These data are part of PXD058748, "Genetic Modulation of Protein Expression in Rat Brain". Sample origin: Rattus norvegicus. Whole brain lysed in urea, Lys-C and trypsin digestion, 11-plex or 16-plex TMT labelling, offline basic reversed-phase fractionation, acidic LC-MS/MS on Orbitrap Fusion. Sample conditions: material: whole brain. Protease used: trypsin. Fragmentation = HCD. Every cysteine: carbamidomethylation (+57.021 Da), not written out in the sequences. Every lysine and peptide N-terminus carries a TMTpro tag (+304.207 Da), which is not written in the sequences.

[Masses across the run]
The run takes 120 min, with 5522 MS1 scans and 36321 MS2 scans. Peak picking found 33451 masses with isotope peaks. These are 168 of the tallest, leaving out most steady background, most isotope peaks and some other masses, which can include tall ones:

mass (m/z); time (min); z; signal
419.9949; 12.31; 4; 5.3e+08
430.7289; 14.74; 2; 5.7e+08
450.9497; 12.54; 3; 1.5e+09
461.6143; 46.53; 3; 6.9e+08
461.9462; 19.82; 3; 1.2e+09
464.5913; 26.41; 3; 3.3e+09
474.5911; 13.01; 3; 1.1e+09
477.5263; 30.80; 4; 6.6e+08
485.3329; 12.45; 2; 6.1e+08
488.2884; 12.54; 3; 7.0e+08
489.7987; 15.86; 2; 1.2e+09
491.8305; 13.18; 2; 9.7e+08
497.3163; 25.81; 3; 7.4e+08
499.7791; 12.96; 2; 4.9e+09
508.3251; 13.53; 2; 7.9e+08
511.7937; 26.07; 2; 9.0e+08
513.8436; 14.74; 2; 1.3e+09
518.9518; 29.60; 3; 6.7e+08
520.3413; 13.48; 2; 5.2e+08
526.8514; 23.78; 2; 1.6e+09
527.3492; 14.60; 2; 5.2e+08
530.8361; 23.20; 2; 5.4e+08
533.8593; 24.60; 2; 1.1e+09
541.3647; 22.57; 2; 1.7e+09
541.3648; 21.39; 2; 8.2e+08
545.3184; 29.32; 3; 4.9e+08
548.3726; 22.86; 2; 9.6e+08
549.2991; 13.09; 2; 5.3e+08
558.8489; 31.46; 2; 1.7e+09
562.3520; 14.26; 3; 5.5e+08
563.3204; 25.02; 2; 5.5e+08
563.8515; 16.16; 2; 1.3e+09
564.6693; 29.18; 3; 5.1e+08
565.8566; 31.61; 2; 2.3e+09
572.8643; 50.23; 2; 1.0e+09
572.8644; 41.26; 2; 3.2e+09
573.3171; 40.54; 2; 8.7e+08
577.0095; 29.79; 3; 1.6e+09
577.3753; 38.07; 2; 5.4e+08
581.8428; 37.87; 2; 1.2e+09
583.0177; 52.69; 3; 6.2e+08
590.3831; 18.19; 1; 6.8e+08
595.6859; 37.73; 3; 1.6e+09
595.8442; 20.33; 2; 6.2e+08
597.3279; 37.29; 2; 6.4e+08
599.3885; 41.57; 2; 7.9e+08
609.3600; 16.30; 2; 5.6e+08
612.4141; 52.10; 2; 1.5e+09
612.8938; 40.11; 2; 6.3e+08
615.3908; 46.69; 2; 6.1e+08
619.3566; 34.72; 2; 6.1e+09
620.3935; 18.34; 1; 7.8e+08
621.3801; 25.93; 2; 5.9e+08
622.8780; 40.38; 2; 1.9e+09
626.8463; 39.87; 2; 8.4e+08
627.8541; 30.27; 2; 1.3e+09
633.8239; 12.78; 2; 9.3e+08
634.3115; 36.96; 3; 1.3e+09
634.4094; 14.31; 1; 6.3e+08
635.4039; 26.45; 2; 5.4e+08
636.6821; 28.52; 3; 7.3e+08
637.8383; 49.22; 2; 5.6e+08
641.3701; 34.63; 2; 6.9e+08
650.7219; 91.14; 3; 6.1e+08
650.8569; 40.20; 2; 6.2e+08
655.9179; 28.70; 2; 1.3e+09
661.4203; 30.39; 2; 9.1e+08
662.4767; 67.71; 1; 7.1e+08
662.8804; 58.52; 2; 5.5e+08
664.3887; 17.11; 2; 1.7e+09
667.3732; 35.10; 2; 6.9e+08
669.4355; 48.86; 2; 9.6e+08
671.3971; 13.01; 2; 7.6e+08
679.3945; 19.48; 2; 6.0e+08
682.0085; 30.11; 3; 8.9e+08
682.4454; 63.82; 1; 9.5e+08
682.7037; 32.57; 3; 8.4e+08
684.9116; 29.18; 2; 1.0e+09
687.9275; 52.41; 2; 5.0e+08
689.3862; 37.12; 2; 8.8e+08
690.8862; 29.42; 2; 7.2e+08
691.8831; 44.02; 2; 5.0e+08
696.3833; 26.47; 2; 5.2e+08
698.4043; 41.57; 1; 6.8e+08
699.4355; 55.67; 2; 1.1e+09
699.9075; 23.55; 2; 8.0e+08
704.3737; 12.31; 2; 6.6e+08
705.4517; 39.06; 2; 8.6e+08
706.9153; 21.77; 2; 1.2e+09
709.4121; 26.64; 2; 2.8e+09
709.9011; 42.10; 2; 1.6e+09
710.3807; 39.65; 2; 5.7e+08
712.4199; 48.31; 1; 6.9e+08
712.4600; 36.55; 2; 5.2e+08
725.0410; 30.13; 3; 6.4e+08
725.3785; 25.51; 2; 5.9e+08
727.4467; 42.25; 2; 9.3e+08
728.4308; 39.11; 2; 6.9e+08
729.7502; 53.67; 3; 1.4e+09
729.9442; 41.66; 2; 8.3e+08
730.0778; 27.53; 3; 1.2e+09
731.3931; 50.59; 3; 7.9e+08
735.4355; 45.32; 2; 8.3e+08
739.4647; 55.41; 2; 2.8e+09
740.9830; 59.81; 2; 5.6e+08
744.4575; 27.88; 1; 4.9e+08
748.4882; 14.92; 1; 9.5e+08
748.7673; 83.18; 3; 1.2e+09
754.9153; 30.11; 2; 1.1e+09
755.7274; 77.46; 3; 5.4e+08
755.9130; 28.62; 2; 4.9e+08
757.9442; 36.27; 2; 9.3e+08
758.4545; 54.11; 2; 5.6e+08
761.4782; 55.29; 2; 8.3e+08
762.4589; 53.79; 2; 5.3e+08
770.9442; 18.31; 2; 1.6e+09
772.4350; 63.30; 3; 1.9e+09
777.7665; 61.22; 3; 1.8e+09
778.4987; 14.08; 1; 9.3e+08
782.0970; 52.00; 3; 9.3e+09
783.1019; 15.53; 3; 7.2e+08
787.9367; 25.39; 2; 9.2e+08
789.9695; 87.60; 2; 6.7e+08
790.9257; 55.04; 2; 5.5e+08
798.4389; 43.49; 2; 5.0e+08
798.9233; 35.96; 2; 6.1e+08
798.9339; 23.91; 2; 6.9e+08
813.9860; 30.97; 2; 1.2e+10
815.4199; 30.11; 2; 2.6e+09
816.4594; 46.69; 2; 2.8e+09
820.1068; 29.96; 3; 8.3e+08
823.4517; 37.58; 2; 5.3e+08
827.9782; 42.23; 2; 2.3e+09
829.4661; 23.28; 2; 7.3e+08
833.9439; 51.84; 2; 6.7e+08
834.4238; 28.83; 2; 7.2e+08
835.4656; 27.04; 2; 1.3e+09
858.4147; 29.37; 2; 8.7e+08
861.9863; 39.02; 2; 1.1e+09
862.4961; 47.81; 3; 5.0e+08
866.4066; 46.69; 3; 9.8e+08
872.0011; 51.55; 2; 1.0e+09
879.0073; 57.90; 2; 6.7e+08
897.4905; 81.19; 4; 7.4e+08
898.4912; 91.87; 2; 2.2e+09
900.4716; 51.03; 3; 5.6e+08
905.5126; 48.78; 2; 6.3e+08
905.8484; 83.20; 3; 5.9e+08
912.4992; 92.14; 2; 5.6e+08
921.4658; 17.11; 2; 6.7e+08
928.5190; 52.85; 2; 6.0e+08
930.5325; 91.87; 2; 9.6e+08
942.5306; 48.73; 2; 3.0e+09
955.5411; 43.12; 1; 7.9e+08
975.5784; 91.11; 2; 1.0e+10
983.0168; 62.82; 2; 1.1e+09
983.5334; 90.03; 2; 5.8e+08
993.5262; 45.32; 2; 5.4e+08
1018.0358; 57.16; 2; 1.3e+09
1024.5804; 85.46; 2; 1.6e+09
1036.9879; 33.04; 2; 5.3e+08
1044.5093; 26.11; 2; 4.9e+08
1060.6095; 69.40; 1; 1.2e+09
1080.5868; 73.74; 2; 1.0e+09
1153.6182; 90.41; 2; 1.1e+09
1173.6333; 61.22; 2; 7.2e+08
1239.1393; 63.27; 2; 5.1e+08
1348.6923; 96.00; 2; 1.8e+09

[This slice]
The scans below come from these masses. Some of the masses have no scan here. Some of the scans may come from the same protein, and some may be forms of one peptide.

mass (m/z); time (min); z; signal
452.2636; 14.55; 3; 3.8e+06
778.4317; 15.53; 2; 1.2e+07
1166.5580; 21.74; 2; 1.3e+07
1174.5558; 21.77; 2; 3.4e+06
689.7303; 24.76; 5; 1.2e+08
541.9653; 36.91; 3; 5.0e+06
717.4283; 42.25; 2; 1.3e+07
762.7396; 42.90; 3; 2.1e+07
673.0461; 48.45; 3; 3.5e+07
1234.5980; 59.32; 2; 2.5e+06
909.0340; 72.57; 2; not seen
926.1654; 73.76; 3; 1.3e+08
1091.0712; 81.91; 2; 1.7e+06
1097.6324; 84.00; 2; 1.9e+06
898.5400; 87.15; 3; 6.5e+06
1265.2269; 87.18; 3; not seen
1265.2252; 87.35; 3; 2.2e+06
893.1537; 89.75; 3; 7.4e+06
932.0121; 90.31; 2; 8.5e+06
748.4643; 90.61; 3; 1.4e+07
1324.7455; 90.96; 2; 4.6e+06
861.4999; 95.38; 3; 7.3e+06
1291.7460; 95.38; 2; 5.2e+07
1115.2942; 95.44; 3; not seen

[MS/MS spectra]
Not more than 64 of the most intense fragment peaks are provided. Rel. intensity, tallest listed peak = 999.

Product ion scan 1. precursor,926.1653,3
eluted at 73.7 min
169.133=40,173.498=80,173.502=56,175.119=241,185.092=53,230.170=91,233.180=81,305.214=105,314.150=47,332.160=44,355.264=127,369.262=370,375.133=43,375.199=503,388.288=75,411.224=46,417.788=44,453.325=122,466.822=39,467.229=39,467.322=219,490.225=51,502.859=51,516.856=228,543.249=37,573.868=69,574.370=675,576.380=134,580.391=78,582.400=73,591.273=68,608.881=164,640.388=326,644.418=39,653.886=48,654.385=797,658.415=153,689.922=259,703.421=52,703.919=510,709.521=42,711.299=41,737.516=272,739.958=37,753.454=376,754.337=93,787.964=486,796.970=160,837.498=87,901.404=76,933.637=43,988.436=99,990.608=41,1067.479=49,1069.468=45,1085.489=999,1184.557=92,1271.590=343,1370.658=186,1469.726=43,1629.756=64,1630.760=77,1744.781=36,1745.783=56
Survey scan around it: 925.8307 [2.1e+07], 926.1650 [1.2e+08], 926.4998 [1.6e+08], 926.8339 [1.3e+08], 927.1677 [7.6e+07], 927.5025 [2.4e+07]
Rank 1: KPVVDCVVSVPSFYTDAER - almost certain, 99%
Protein: Heat shock 70 kDa protein 4 (Hspa4, O88600)
Assignments:
y9+	1085.489
b6++	654.385
b5++	574.370
b7++	703.919
y3+	375.199
b9-H2O++	787.964
b8++	753.454
b1++	369.262
y11+	1271.590
b1+	737.516
y1+	175.119
b4++	516.856
b3++	467.322
y12+	1370.658
b9++	796.970
intact tag	305.214
y8+	988.436
y6+	754.337
y10+	1184.557
b10-H2O++	837.498
y14+ 13C	1630.760
y7+	901.404
y5+	591.273
y14+	1629.756
y15+ 13C	1745.783
PS internal	185.092
y4+	490.225
y9-H2O+	1067.479
PSF-H2O internal	314.150
PVVD internal	411.224
PSF internal	332.160
b2++	417.788
VDC internal	375.133
y13+	1469.726
b3+	933.637
a1+	709.521
PSFYTD internal	711.299
y9++	543.249
y15+	1744.781

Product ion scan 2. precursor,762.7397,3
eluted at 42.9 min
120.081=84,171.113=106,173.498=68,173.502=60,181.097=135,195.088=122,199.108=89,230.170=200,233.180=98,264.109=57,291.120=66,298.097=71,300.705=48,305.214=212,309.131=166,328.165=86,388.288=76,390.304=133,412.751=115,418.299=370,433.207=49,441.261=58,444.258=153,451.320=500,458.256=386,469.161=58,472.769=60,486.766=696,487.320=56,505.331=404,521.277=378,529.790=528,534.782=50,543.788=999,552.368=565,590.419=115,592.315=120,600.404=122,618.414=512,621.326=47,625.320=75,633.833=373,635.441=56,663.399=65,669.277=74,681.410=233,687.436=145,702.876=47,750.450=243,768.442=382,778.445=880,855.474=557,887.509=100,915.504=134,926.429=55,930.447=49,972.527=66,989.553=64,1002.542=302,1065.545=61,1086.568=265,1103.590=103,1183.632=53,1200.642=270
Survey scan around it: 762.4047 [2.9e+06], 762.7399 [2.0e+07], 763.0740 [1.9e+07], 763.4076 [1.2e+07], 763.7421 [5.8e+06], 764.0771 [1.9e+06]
Rank 1: ISLCHGNPTFSSETK - almost certain, 99%
Protein: Alpha-1-inhibitor 3 (A1i3, P14046)
Assignments:
b7++	543.788
b4+	778.445
b6++	486.766
y2+	552.368
y5+	855.474
b3+	618.414
y1+	451.320
b2+	505.331
b5++	458.256
y4+	768.442
b9-H2O++	633.833
b1+	418.299
y6+	1002.542
y8+	1200.642
b7+	1086.568
a4+	750.450
y3+	681.410
intact tag	305.214
HGN internal	309.131
PT-H2O internal	181.097
b5+	915.504
a1+	390.304
b3-H2O+	600.404
HG internal	195.088
b8++	592.315
a3+	590.419
PT-CO internal	171.113
y7+	1103.590
a5+	887.509
PT internal	199.108
Imm-F	120.081
CH internal	298.097
b6+	972.527
y3-H2O+	663.399
CHGN internal	469.161
b2-H2O+	487.320
b7-H2O++	534.782
PTFS internal	433.207

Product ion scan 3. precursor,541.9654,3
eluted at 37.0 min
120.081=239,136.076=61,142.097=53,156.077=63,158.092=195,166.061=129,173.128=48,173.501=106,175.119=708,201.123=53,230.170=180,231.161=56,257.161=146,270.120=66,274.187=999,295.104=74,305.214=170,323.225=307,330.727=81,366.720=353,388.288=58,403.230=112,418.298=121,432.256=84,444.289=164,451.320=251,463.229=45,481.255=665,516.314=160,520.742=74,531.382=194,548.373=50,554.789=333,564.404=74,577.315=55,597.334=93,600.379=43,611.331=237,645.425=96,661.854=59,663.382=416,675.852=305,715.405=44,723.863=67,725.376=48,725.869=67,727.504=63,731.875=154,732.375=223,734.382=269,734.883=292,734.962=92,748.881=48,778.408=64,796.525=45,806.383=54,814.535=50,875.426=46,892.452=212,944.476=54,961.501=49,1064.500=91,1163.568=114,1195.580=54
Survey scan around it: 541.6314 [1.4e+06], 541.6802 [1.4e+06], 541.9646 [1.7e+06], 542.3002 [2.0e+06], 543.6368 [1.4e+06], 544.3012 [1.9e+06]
Rank 1: RVGDNDFLEVR - almost certain, 99%
Protein: GTP-binding protein 1 (Gtpbp1, D2XV59)
Assignments:
y2+	274.187
y1+	175.119
b6++	481.255
y5+	663.382
b4++	366.720
b7++	554.789
b9++	675.852
Imm-F	120.081
b8++	611.331
y7+	892.452
y1-NH3+	158.092
intact tag	305.214
y4+	516.314
y2-NH3+	257.161
y10+	1163.568
y3+	403.230
y9+	1064.500
y6+	778.408
b1++	231.161
b6-NH3+	944.476
b6+	961.501
y7-NH3+	875.426
b4-NH3+	715.405
b3-NH3+	600.379

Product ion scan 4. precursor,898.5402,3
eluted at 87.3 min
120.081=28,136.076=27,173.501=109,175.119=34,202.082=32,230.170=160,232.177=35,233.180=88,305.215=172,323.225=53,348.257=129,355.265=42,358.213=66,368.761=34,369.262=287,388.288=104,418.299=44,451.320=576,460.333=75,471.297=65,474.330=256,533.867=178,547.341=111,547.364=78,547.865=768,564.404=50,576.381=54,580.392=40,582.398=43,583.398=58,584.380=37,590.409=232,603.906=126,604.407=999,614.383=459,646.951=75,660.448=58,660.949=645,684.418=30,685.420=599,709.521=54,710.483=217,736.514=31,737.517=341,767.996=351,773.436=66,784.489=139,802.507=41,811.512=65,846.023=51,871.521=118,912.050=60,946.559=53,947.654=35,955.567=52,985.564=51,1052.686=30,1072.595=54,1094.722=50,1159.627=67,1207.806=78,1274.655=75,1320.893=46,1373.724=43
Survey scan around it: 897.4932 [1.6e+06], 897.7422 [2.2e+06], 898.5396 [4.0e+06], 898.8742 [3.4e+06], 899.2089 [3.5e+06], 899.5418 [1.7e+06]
Rank 1: KPLFIIVDSSNSVAYK - almost certain, 99%
Protein: Protein SCAI (Scai, A0A8I6GB80)
Assignments:
b5++	604.407
b4++	547.865
b6++	660.949
y3+	685.420
y1+	451.320
y2+	614.383
b8++	767.996
b1+	737.517
b1++	369.262
b3++	474.330
b7++	710.483
intact tag	305.215
y4+	784.489
y5+	871.521
b5+	1207.806
y9+	1274.655
y8+	1159.627
PLF internal	358.213
b9++	811.512
PLFI internal	471.297
b11++	912.050
a1+	709.521
y7+	1072.595
b12-H2O++	946.559
b12++	955.567
y6+	985.564
b10-H2O++	846.023
b4+	1094.722
b6+	1320.893
y10+	1373.724
b9-H2O++	802.507
PLFII internal	584.380
b3+	947.654
SN internal	202.082
Imm-F	120.081
Imm-Y	136.076

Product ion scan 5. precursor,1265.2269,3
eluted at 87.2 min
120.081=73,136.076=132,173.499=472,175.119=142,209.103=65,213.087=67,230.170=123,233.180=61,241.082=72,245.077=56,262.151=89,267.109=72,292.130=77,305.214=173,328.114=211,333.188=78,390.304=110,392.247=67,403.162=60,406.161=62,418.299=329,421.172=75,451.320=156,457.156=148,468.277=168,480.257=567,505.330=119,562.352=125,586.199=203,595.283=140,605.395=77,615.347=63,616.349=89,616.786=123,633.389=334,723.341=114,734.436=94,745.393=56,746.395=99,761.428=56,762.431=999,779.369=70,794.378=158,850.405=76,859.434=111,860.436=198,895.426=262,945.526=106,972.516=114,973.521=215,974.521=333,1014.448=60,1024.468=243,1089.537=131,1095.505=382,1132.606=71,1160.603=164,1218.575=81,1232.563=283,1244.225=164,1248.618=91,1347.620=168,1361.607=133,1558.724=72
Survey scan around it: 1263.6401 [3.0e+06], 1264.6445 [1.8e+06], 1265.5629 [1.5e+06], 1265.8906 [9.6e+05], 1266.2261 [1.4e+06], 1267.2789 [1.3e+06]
Rank 1: LSGAEPDDEEYQEFEEM(ox)LEHAETAQDFASR - almost certain, 99%
Protein: Vacuole membrane protein 1 (Vmp1, Q91ZQ0)
Assignments:
b5+	762.431
y4+	480.257
y10+	1095.505
b4+	633.389
b1+	418.299
y11+	1232.563
y8+	895.426
y9+	1024.468
PDD internal	328.114
PDDEE internal	586.199
intact tag	305.214
b10+	1347.620
y7+	794.378
EPDD internal	457.156
y1+	175.119
y5+	595.283
y12+	1361.607
Imm-Y	136.076
b8+	1089.537
b3+	562.352
y11++	616.786
b2+	505.330
y6+	723.341
a1+	390.304
a5+	734.436
y2+	262.151
b9+	1218.575
y3+	333.188
a4+	605.395
YQ internal	292.130
EYQ internal	421.172
Imm-F	120.081
EH internal	267.109
PD internal	213.087
HA internal	209.103
EFE internal	406.161
EYQ-H2O internal	403.162
DE internal	245.077

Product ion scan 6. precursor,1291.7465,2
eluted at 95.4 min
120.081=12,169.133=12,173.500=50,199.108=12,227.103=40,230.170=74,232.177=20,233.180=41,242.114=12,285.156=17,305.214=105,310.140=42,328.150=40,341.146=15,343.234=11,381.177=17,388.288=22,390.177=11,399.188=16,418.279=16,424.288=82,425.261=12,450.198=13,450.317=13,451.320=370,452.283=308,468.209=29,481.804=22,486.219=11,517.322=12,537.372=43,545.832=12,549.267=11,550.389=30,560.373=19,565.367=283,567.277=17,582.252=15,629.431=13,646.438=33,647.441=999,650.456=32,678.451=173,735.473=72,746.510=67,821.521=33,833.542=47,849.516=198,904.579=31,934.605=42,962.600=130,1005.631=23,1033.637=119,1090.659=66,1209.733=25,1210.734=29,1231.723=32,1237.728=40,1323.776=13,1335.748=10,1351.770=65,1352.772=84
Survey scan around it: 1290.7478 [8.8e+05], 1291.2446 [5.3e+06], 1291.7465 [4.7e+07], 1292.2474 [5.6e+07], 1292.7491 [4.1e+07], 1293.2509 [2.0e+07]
Rank 1: FLLGNLAGFNPETASVPVK - almost certain, 99%
Protein: Isoleucine--tRNA ligase, mitochondrial (Iars2, A0A0G2K261)
Assignments:
y3+	647.441
y1+	451.320
b1+	452.283
b2+	565.367
b5+	849.516
b3+	678.451
b6+	962.600
b7+	1033.637
intact tag	305.214
b10+ 13C	1352.772
a1+	424.288
b4+	735.473
y4+	746.510
b8+	1090.659
b10+	1351.770
y5+	833.542
a2+	537.372
PET-H2O internal	310.140
a6+	934.605
b9+	1237.728
PET internal	328.150
PE internal	227.103
a5+	821.521
y9+	1231.723
a3+	650.456
y6+	904.579
y2+	550.389
a9+ 13C	1210.734
a9+	1209.733
y7+	1005.631
LGN internal	285.156
PETA internal	399.188
NPE internal	341.146
y3-H2O+	629.431
a10+	1323.776
PE-CO internal	199.108
Imm-F	120.081
AGFN internal	390.177
PETAS internal	486.219

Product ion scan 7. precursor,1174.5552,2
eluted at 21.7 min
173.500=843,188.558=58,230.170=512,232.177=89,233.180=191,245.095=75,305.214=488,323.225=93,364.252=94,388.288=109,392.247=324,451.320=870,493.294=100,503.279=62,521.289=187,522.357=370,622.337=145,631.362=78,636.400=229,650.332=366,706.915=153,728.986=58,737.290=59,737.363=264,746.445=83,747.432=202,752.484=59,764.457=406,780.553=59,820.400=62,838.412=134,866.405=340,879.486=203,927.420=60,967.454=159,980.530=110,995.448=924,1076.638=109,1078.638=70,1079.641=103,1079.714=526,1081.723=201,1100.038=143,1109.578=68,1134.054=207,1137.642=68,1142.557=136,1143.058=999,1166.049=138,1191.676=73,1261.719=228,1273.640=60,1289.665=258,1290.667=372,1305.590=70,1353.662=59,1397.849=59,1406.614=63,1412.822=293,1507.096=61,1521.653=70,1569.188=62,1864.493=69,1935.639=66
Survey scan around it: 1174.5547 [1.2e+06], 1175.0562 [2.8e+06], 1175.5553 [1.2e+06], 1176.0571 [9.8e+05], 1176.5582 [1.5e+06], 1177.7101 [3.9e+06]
Rank 1: SEESEEPM(ox)ETDQNAK - almost certain, 99%
Protein: Heat shock 70 kDa protein 4 (Hspa4, O88600)
Assignments:
b6+	995.448
y1+	451.320
intact tag	305.214
y4+	764.457
y9-CH4SO+ 13C	1290.667
y2+	522.357
b3+	650.332
b5+	866.405
b1+	392.247
b4+	737.363
y9-CH4SO+	1289.665
y3+	636.400
y5+	879.486
y4-NH3+	747.432
b2+	521.289
a6+	967.454
a3+	622.337
parent-NH3++	1166.049
parent-CH4SO++	1142.557
a5+	838.412
y6+	980.530
a2+	493.294
a1+	364.252
y4-H2O+	746.445
PM(ox) internal	245.095
y7+	1109.578
b2-H2O+	503.279
y9+	1353.662

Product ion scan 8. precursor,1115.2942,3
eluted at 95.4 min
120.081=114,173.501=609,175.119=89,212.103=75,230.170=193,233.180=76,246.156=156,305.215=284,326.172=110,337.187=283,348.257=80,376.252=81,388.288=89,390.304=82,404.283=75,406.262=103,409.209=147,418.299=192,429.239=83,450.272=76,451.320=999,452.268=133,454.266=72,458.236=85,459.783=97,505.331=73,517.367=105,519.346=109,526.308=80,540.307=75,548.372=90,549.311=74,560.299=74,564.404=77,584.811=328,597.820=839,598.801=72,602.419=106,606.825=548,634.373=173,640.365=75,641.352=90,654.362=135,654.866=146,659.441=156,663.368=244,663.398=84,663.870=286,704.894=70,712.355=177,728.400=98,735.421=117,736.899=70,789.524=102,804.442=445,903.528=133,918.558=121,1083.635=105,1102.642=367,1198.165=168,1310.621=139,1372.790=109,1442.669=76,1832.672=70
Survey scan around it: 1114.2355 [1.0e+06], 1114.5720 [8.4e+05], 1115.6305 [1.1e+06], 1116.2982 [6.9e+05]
Rank 1: AILGPM(ox)LLDQPLDGVTSSLPSPEQLK - highly likely, 90%
Protein: Phosphoinositide phospholipase C (Plcd1, A0A8I5Y0I7)
Assignments:
y1+	451.320
y7+	1102.642
intact tag	305.215
b4+	659.441
b6+	903.528
y5+	918.558
PLD internal	326.172
b10+	1372.790
b3+	602.419
y5++	459.783
b1+	376.252
a1+	348.257
y2+	564.404

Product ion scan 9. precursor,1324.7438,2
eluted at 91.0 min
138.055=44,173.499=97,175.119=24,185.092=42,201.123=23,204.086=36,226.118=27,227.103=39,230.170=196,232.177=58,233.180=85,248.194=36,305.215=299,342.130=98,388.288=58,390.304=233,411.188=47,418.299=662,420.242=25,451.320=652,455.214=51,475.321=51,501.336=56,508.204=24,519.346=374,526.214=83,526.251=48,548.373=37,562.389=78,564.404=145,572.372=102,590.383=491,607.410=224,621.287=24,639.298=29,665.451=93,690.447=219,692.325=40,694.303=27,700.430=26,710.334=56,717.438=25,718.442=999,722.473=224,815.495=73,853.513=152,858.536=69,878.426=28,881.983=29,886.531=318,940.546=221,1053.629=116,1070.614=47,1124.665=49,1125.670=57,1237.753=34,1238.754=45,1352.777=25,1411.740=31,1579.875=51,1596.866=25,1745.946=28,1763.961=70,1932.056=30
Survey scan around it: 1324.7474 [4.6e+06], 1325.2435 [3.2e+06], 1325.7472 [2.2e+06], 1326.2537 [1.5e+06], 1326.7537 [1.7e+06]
Rank 1: LTAQPAPSPEDLALSMGTIK - almost certain, 99%
Protein: Alpha-1-inhibitor 3 (A1i3, P14046) (or a close relative)
Assignments:
b4+	718.442
b1+	418.299
y1+	451.320
b3+	590.383
b2+	519.346
b6+	886.531
intact tag	305.215
a1+	390.304
y4+	722.473
y6+	940.546
a4+	690.447
y5+	853.513
y2+	564.404
y7+	1053.629
b3-H2O+	572.372
PED internal	342.130
y3+	665.451
PSPED internal	526.214
a3+	562.389
b5+	815.495
a6+	858.536
y8+ 13C	1125.670
b2-H2O+	501.336
PEDL internal	455.214
y8+	1124.665
PEDLA internal	526.251
PSPE internal	411.188
b8+	1070.614
y9+ 13C	1238.754
PS internal	185.092
PE internal	227.103
y9+	1237.753
b11+	1411.740
y14++	881.983
PSPEDL internal	639.298
y14-NH3+	1745.946
QP internal	226.118
b4-H2O+	700.430
y10+	1352.777
LS internal	201.123

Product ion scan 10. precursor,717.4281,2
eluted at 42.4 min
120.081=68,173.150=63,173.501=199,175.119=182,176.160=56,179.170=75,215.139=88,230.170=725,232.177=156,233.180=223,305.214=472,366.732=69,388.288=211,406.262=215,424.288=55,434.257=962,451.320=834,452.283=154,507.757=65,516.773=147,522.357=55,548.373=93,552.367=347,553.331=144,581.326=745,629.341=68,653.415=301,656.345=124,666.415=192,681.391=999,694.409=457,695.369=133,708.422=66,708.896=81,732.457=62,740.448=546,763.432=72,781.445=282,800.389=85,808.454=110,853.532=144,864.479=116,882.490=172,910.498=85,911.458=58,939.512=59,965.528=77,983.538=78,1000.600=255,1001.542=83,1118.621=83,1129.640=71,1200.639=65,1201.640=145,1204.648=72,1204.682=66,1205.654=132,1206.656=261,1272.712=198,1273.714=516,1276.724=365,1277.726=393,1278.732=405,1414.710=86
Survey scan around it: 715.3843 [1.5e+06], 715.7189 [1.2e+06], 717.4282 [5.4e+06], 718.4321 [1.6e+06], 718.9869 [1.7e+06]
Rank 1: EFLSTTK - almost certain, 99%
Protein: Rho GTPase-activating protein 5 (Arhgap5, A6HBI5)
Assignments:
b1+	434.257
y1+	451.320
b2+	581.326
y4+	740.448
intact tag	305.214
b3+	694.409
y2+	552.367
y3+	653.415
b4+	781.445
y6+	1000.600
a1+	406.262
a3+	666.415
b5+	882.490
y5+	853.532
a2+	553.331
b5-H2O+	864.479
b6+	983.538
b6-H2O+	965.528
b4-H2O+	763.432
Imm-F	120.081
parent-H2O++	708.422

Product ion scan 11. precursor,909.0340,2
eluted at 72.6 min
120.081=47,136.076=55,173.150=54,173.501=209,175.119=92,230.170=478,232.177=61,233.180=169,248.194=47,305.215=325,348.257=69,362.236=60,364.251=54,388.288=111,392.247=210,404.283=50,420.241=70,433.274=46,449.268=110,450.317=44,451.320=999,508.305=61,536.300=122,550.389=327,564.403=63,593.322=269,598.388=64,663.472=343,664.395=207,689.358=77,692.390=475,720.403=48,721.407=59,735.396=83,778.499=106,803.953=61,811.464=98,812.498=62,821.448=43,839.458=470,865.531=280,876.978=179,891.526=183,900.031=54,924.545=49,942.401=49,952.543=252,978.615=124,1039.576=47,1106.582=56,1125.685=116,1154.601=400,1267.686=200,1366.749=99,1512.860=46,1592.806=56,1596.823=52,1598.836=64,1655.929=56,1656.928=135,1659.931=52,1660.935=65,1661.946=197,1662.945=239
Rank 1: SGSGVFISDIVK - almost certain, 99%
Protein: InaD-like protein (Patj, F1MAD2)
Assignments:
y1+	451.320
b5+	692.390
b6+	839.458
b9+	1154.601
y3+	663.472
y2+	550.389
intact tag	305.215
y5+	865.531
b4+	593.322
b7+	952.543
b1+	392.247
a5+	664.395
b10+	1267.686
y6+	978.615
b3+	536.300
y7+	1125.685
b2+	449.268
y4+	778.499
b11+	1366.749
a6+	811.464
a3+	508.305
parent-H2O++	900.031
a1+	364.251
a7+	924.545
b8+	1039.576
Imm-F	120.081
b6-H2O+	821.448

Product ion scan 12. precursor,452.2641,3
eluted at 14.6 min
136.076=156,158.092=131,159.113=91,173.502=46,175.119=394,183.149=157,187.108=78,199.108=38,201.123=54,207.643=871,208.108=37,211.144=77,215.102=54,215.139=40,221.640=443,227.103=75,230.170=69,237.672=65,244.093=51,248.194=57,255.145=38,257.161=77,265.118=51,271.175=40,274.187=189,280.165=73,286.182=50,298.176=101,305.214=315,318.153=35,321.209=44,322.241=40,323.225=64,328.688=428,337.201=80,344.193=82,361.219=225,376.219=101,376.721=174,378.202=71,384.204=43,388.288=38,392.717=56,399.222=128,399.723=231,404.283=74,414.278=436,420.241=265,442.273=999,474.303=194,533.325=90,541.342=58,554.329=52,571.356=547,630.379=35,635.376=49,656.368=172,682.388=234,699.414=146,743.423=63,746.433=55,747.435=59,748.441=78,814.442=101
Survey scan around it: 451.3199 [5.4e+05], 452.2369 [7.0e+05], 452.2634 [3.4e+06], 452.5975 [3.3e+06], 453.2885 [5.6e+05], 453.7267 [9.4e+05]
Rank 1: HVDQPLSVR - almost certain, 99%
Protein: Platelet-derived growth factor receptor beta (Pdgfrb, Q05030)
Assignments:
b1+	442.273
y5+	571.356
b1++	221.640
a1+	414.278
b3++	328.688
y1+	175.119
intact tag	305.214
y6-NH3+	682.388
y3+	361.219
y4+	474.303
y2+	274.187
b3+	656.368
PL-CO internal	183.149
y6+	699.414
y1-NH3+	158.092
y7+	814.442
PLS internal	298.176
SV-CO internal	159.113
y3-NH3+	344.193
SV internal	187.108
PL internal	211.144
y2-NH3+	257.161
PLS-H2O internal	280.165
b2+	541.342
b4++	392.717
VD internal	215.102
LS internal	201.123
y5-NH3+	554.329
DQ internal	244.093
y5++	286.182
b4-NH3++	384.204
b2++	271.175

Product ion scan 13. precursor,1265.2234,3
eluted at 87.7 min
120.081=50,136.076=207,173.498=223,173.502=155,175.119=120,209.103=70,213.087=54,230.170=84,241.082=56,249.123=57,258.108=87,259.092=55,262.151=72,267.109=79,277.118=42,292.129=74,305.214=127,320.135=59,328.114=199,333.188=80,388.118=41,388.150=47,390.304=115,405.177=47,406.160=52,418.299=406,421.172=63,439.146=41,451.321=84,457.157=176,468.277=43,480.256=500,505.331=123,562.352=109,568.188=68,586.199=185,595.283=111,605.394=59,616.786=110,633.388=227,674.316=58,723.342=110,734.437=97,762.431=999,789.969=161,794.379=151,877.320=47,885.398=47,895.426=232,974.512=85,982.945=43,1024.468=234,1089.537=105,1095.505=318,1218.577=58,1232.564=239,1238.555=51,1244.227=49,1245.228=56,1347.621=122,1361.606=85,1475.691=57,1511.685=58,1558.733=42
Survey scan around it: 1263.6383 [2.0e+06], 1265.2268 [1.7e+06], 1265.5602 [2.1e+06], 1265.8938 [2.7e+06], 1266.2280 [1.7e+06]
Same precursor as scan 5 and at about the same time. The peaks in common include that scan's y6+, y7+, y8+, y9+, y10+, y11+, y11++ and y12+.
Rank 1: LSGAEPDDEEYQEFEEM(ox)LEHAETAQDFASR - almost certain, 99%
Protein: Vacuole membrane protein 1 (Vmp1, Q91ZQ0)
Assignments:
b5+	762.431
y4+	480.256
b1+	418.299
y10+	1095.505
y11+	1232.564
y9+	1024.468
y8+	895.426
b4+	633.388
Imm-Y	136.076
PDD internal	328.114
PDDEE internal	586.199
EPDD internal	457.157
y7+	794.379
intact tag	305.214
b2+	505.331
b10+	1347.621
y1+	175.119
a1+	390.304
y5+	595.283
y11++	616.786
y6+	723.342
b3+	562.352
b8+	1089.537
a5+	734.437
QE internal	258.108
y12+	1361.606
b7+	974.512
y3+	333.188
EH internal	267.109
YQ internal	292.129
y2+	262.151
HA internal	209.103
EYQ internal	421.172
a4+	605.394
b9+	1218.577
EF-CO internal	249.123
EE-H2O internal	241.082
EE internal	259.092
PD internal	213.087
EFE internal	406.160
Imm-F	120.081
EFE-H2O internal	388.150
QEF internal	405.177
EF internal	277.118

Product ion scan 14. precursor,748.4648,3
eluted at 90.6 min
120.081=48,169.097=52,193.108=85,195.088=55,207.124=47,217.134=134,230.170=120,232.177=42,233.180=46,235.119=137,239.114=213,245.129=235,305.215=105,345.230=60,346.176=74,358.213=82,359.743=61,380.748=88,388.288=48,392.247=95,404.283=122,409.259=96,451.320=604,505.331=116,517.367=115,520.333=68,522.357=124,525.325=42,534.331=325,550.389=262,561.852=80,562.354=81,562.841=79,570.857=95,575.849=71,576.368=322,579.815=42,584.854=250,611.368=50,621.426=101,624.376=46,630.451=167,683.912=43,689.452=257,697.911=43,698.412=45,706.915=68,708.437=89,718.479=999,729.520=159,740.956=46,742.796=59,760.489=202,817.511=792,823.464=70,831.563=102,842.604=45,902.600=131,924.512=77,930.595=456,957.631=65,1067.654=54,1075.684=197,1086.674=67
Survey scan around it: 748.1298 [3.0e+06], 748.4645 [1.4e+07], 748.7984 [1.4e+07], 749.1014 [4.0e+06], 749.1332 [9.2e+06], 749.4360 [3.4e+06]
Rank 1: SLALAGIHTPFLPAVK - almost certain, 99%
Protein: BAI1-associated protein 3 (Baiap3, A0ABK0LCH6)
Assignments:
y4+	718.479
b6+	817.511
y1+	451.320
b7+	930.595
b8++	534.331
b3+	576.368
y2+	550.389
b4+	689.452
b9++	584.854
PF internal	245.129
HT internal	239.114
b5+	760.489
y7+	1075.684
PF-CO internal	217.134
a7+	902.600
b2+	505.331
intact tag	305.215
y5+	831.563
y3+	621.426
b1+	392.247
PFL internal	358.213
TPF internal	346.176
b9-H2O++	575.849
b11++	706.915
y4++	359.743
parent-NH3+++	742.796
b8+	1067.654
PA internal	169.097
Imm-F	120.081
b10-H2O++	624.376
b11-H2O++ 13C	698.412
b11-H2O++	697.911
b8-H2O++	525.325
Looks chimeric with: VLLVIDEPHTDWAK (3+, m/z 748.77): b2+ 517.367, y2+ 522.357, b3+ 630.451, y3+ 708.437, b4+ 729.520, y4+ 823.464, b5+ 842.604, y5+ 924.512, b6+ 957.631, b7+ 1086.674

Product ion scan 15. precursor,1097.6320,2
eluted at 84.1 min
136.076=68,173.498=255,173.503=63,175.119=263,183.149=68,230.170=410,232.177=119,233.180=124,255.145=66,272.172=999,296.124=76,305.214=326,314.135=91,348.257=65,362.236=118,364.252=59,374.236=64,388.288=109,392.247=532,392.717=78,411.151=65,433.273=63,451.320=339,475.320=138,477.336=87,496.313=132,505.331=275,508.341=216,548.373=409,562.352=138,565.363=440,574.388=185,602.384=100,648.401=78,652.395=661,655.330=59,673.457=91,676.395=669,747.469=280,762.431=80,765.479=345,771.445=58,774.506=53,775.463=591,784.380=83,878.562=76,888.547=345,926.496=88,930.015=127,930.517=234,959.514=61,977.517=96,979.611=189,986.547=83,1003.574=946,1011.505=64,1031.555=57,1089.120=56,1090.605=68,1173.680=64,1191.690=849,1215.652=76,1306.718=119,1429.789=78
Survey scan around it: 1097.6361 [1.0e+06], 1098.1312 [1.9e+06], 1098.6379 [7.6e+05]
Rank 1: SLGNVIDPDTIISGGK - almost certain, 99%
Protein: Isoleucine--tRNA ligase, mitochondrial (Iars2, A0A0G2K261)
Assignments:
b7+	1003.574
y9+	1191.690
b4+	676.395
y4+	652.395
b5+	775.463
b1+	392.247
y3+	565.363
b6+	888.547
y5+	765.479
y1+	451.320
intact tag	305.214
y5-H2O+	747.469
b2+	505.331
y2+	508.341
y7+	979.611
b3+	562.352
y10+	1306.718
PDT internal	314.135
a2+	477.336
b7-NH3+	986.547
a4+	648.401
b11+	1429.789
b9+	1215.652
PDT-H2O internal	296.124
y6+	878.562
y9-H2O+	1173.680
a1+	364.252
parent-NH3++	1089.120

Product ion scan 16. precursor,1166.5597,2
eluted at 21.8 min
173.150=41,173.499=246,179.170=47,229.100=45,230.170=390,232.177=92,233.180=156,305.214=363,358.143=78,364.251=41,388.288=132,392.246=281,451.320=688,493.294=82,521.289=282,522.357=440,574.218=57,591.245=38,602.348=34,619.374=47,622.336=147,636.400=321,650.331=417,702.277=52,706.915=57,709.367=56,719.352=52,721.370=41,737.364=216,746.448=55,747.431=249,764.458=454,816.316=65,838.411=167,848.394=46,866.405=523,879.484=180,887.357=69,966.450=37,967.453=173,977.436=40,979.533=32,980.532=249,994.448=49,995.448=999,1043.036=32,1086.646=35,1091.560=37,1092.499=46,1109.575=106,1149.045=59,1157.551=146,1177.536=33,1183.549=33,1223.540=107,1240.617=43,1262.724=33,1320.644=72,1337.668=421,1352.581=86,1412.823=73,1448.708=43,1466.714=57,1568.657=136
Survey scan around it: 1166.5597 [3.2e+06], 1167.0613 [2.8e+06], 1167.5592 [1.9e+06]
Against scan 7, this peptide measures about 15.99 Da lighter. Shared peaks include that scan's b6+, y1+, y2+, y3+, y4+, y5+, y6+ and y7+. Shifted by that mass: that scan's y9+ to 1337.668.
Rank 1: SEESEEPMETDQNAK - almost certain, 99%
Protein: Heat shock 70 kDa protein 4 (Hspa4, O88600)
Assignments:
b6+	995.448
y1+	451.320
b5+	866.405
y4+	764.458
y2+	522.357
y9+	1337.668
b3+	650.331
intact tag	305.214
y3+	636.400
b2+	521.289
b1+	392.246
y4-NH3+	747.431
y6+	980.532
b4+	737.364
y5+	879.484
a6+	967.453
a5+	838.411
a3+	622.336
parent-H2O++	1157.551
b11+	1568.657
b8+	1223.540
y7+	1109.575
b9+	1352.581
a2+	493.294
EPM internal	358.143
y9-NH3+	1320.644
y10+	1466.714
PMETD internal	574.218
a4+	709.367
y4-H2O+	746.448
PMETDQ internal	702.277
b4-H2O+	719.352
y3-NH3+	619.374
b7+	1092.499
b5-H2O+	848.394
PM internal	229.100
y8+	1240.617
y10-H2O+	1448.708
a1+	364.251
b6-H2O+	977.436
y7-H2O+	1091.560

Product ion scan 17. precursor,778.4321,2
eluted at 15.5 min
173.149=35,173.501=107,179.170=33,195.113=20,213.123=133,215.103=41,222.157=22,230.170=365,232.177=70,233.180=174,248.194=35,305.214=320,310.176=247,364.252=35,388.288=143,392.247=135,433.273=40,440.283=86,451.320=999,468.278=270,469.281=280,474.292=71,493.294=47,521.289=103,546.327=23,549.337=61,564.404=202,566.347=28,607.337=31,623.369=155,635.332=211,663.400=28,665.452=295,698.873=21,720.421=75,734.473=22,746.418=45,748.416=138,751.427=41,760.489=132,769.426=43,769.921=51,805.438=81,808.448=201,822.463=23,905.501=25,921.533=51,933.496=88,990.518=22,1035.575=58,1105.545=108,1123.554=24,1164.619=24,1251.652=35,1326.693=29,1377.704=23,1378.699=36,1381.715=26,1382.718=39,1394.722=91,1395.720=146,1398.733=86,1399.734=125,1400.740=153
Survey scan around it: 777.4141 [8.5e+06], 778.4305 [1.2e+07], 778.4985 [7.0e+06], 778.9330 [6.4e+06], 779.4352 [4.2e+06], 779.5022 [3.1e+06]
Rank 1: SENLGQGDK - almost certain, 99%
Protein: Replication protein A subunit (Rpa1, Q7TP21)
Assignments:
y1+	451.320
intact tag	305.214
b3+	635.332
y5+	808.448
y3+	623.369
b4+	748.416
b1+	392.247
b8+	1105.545
b2+	521.289
b6+	933.496
b5+	805.438
a4+	720.421
y7+	1035.575
y6+	921.533
parent-NH3++	769.921
a2+	493.294
parent-H2O++	769.426
y4+	751.427
a1+	364.252
a3+	607.337
y2+	566.347
a6+	905.501
y8+	1164.619
b7+	990.518

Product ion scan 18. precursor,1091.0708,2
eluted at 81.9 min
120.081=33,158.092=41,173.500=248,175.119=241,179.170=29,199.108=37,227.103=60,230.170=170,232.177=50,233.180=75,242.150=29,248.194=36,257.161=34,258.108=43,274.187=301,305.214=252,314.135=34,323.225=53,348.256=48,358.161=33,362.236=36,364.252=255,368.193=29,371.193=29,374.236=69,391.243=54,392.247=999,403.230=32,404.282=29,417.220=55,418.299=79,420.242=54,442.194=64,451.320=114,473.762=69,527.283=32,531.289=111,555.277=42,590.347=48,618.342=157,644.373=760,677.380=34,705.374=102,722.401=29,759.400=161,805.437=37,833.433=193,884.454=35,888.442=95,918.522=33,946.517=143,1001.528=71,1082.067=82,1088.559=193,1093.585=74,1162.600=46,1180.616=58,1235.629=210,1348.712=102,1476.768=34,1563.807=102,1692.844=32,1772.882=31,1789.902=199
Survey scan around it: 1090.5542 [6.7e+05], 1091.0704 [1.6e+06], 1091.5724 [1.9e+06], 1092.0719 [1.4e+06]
Rank 1: SPESQLFSIEDIQEVR - almost certain, 99%
Protein: Phosphoinositide phospholipase C (Plcd1, A0A8I5Y0I7)
Assignments:
b1+	392.247
y5+	644.373
y2+	274.187
a1+	364.252
intact tag	305.214
y1+	175.119
y10+	1235.629
y15+	1789.902
y9+	1088.559
b5+	833.433
y6+	759.400
b3+	618.342
b6+	946.517
y4+	531.289
y13+	1563.807
y11+	1348.712
b4+	705.374
y7+	888.442
parent-H2O++	1082.067
b7+	1093.585
y8+	1001.528
PESQ internal	442.194
PE internal	227.103
b8+	1180.616
a3+	590.347
b8-H2O+	1162.600
QE internal	258.108
PESQL internal	555.277
y1-NH3+	158.092
a5+	805.437
PE-CO internal	199.108
PES internal	314.135
y2-NH3+	257.161
a4+	677.380
y12+	1476.768
Imm-F	120.081
a6+	918.522
IED internal	358.161
y14+	1692.844
y3+	403.230
y15-NH3+	1772.882
QL internal	242.150
IQE internal	371.193

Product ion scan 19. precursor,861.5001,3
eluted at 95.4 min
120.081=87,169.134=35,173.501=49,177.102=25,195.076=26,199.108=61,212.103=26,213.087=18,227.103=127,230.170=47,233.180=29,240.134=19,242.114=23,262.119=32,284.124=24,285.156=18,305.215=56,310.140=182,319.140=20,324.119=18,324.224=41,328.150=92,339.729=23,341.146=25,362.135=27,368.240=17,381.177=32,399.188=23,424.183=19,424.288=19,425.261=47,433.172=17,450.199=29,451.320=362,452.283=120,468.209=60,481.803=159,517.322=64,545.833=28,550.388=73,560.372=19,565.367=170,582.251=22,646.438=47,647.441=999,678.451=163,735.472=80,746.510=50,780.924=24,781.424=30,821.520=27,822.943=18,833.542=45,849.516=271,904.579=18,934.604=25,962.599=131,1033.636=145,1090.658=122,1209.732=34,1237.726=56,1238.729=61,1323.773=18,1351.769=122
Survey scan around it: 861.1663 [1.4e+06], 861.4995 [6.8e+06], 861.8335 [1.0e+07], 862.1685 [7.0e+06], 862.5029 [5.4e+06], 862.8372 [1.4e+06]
Same neutral mass as scan 6, in a different charge state and at about the same time. Recurring here: scan 6's b9+, b10+, y1+, y2+, y3+, y4+, y5+ and y6+.
Rank 1: FLLGNLAGFNPETASVPVK - almost certain, 99%
Protein: Isoleucine--tRNA ligase, mitochondrial (Iars2, A0A0G2K261)
Assignments:
y3+	647.441
y1+	451.320
b5+	849.516
PET-H2O internal	310.140
b2+	565.367
b3+	678.451
b7+	1033.636
b6+	962.599
PE internal	227.103
b8+	1090.658
b10+	1351.769
b1+	452.283
PET internal	328.150
Imm-F	120.081
b4+	735.472
y2+	550.388
PE-CO internal	199.108
b9+ 13C	1238.729
intact tag	305.215
b9+	1237.726
y4+	746.510
y5+	833.542
y3++	324.224
a9+	1209.732
FN internal	262.119
a5+	821.520
NP internal	212.103
NPE internal	341.146
a6+	934.604
PETA internal	399.188
GFN internal	319.140
a1+	424.288
y6+	904.579
LGN internal	285.156
a10+	1323.773

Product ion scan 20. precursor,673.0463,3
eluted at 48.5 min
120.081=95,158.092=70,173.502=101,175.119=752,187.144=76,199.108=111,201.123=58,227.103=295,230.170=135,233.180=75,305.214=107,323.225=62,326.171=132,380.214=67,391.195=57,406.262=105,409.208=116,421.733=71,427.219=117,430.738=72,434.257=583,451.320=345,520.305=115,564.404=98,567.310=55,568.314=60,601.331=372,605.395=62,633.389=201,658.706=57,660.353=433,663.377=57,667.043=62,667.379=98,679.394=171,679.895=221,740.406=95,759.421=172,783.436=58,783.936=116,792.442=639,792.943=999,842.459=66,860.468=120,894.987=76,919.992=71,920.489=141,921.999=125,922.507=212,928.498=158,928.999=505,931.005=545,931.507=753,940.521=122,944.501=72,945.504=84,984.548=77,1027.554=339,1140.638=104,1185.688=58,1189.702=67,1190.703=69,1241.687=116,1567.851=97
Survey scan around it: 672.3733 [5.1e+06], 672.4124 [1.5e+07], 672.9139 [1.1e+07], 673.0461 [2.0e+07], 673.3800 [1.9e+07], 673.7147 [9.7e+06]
Rank 1: EPEVTISSIRPISER - almost certain, 99%
Protein: ADP-ribosylation factor GTPase-activating protein 2 (Arfgap2, Q3MID3)
Assignments:
y14++ 13C	792.943
y1+	175.119
y14++	792.442
b1+	434.257
b3+	660.353
y5+	601.331
y9-NH3+	1027.554
PE internal	227.103
y12++ 13C	679.895
b4+	759.421
y12++	679.394
PEV internal	326.171
y8-NH3+	940.521
b5+	860.468
PEVT internal	427.219
y11-NH3+	1241.687
y14-NH3++	783.936
PE-CO internal	199.108
intact tag	305.214
a1+	406.262
y10-NH3+	1140.638
parent-H2O+++ 13C	667.379
y6-NH3+	740.406
y1-NH3+	158.092
b5-H2O+	842.459
parent-H2O+++	667.043
VT internal	201.123
y14-H2O++	783.436
y3+	391.195

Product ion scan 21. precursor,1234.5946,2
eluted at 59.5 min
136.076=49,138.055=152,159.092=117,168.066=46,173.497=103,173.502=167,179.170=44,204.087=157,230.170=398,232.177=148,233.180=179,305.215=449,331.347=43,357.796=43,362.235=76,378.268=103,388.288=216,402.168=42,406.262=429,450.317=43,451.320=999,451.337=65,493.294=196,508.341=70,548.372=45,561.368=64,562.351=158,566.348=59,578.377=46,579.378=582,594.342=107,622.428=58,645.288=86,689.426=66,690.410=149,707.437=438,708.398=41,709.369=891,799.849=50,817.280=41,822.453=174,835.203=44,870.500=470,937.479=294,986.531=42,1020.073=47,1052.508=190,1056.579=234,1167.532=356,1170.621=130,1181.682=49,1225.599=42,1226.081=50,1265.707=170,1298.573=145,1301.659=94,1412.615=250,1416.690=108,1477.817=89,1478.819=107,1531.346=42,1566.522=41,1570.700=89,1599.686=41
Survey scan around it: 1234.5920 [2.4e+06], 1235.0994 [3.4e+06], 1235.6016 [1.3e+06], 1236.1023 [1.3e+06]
Rank 1: TSTDIDDDMNWYQQK - almost certain, 99%
Protein: Ig-like domain-containing protein (ENSRNOG00000064041, A0A8I6AQD7)
Assignments:
y1+	451.320
b4+	709.369
y2+	579.378
y4+	870.500
intact tag	305.215
y3+	707.437
b1+	406.262
b8+	1167.532
b6+	937.479
b10+	1412.615
y5+	1056.579
b2+	493.294
b7+	1052.508
b5+	822.453
y2-NH3+	562.351
y3-NH3+	690.410
b9+	1298.573
y6+	1170.621
Imm-W	159.092
y8+	1416.690
b3+	594.342
a1+	378.268
y7+	1301.659
y3-H2O+	689.426
y2-H2O+	561.368
a3+	566.348
parent-NH3++	1226.081
Imm-Y	136.076
parent-H2O++	1225.599

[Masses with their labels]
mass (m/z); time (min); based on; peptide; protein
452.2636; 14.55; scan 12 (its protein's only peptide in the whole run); HVDQPLSVR; Pdgfrb (rests on one peptide)
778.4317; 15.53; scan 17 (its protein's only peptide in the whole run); SENLGQGDK; Rpa1 (rests on one peptide)
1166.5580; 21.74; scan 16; SEESEEPMETDQNAK; Hspa4
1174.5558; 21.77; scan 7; SEESEEPM(ox)ETDQNAK; Hspa4
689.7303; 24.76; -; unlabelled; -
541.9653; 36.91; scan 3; RVGDNDFLEVR; Gtpbp1
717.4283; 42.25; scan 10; EFLSTTK; Arhgap5
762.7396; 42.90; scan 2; ISLCHGNPTFSSETK; A1i3
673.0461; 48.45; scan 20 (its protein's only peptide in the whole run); EPEVTISSIRPISER; Arfgap2 (rests on one peptide)
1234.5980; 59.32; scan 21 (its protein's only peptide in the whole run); TSTDIDDDMNWYQQK; Ig-like domain-containing protein (A0A8I6AQD7) (rests on one peptide)
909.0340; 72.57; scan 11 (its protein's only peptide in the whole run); SGSGVFISDIVK; Patj (rests on one peptide)
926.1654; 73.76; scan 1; KPVVDCVVSVPSFYTDAER; Hspa4
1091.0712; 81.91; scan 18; SPESQLFSIEDIQEVR; Plcd1
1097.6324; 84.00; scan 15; SLGNVIDPDTIISGGK; Iars2
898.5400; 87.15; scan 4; KPLFIIVDSSNSVAYK; Scai
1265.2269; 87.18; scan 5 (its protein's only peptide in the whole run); LSGAEPDDEEYQEFEEM(ox)LEHAETAQDFASR; Vmp1 (rests on one peptide)
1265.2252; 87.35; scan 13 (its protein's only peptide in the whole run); LSGAEPDDEEYQEFEEM(ox)LEHAETAQDFASR; Vmp1 (rests on one peptide)
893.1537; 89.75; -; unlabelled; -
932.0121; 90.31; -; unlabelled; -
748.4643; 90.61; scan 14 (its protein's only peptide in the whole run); SLALAGIHTPFLPAVK; Baiap3 (rests on one peptide)
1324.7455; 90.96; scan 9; LTAQPAPSPEDLALSMGTIK; A1i3 (or a close relative)
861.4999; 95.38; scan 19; FLLGNLAGFNPETASVPVK; Iars2
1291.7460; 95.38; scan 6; FLLGNLAGFNPETASVPVK; Iars2
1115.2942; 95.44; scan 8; AILGPM(ox)LLDQPLDGVTSSLPSPEQLK; Plcd1

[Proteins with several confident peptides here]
- Scans 1, 7 and 16: 2 peptides of Heat shock 70 kDa protein 4 (Hspa4, O88600). These scans cover residues 135-153 and 503-517 of its 840 residues.
- Scans 2 and 9: 2 peptides of Alpha-1-inhibitor 3 (A1i3, P14046). These scans cover residues 266-280 and 1220-1239 of its 1477 residues. 1 of the peptides could also come from a close relative.
- Scans 6, 15 and 19: 2 peptides of Isoleucine--tRNA ligase, mitochondrial (Iars2, A0A0G2K261). These scans cover residues 668-683 and 732-750 of its 986 residues.
- Scans 8 and 18: 2 peptides of Phosphoinositide phospholipase C (Plcd1, A0A8I5Y0I7). These scans cover residues 61-76 and 407-432 of its 783 residues.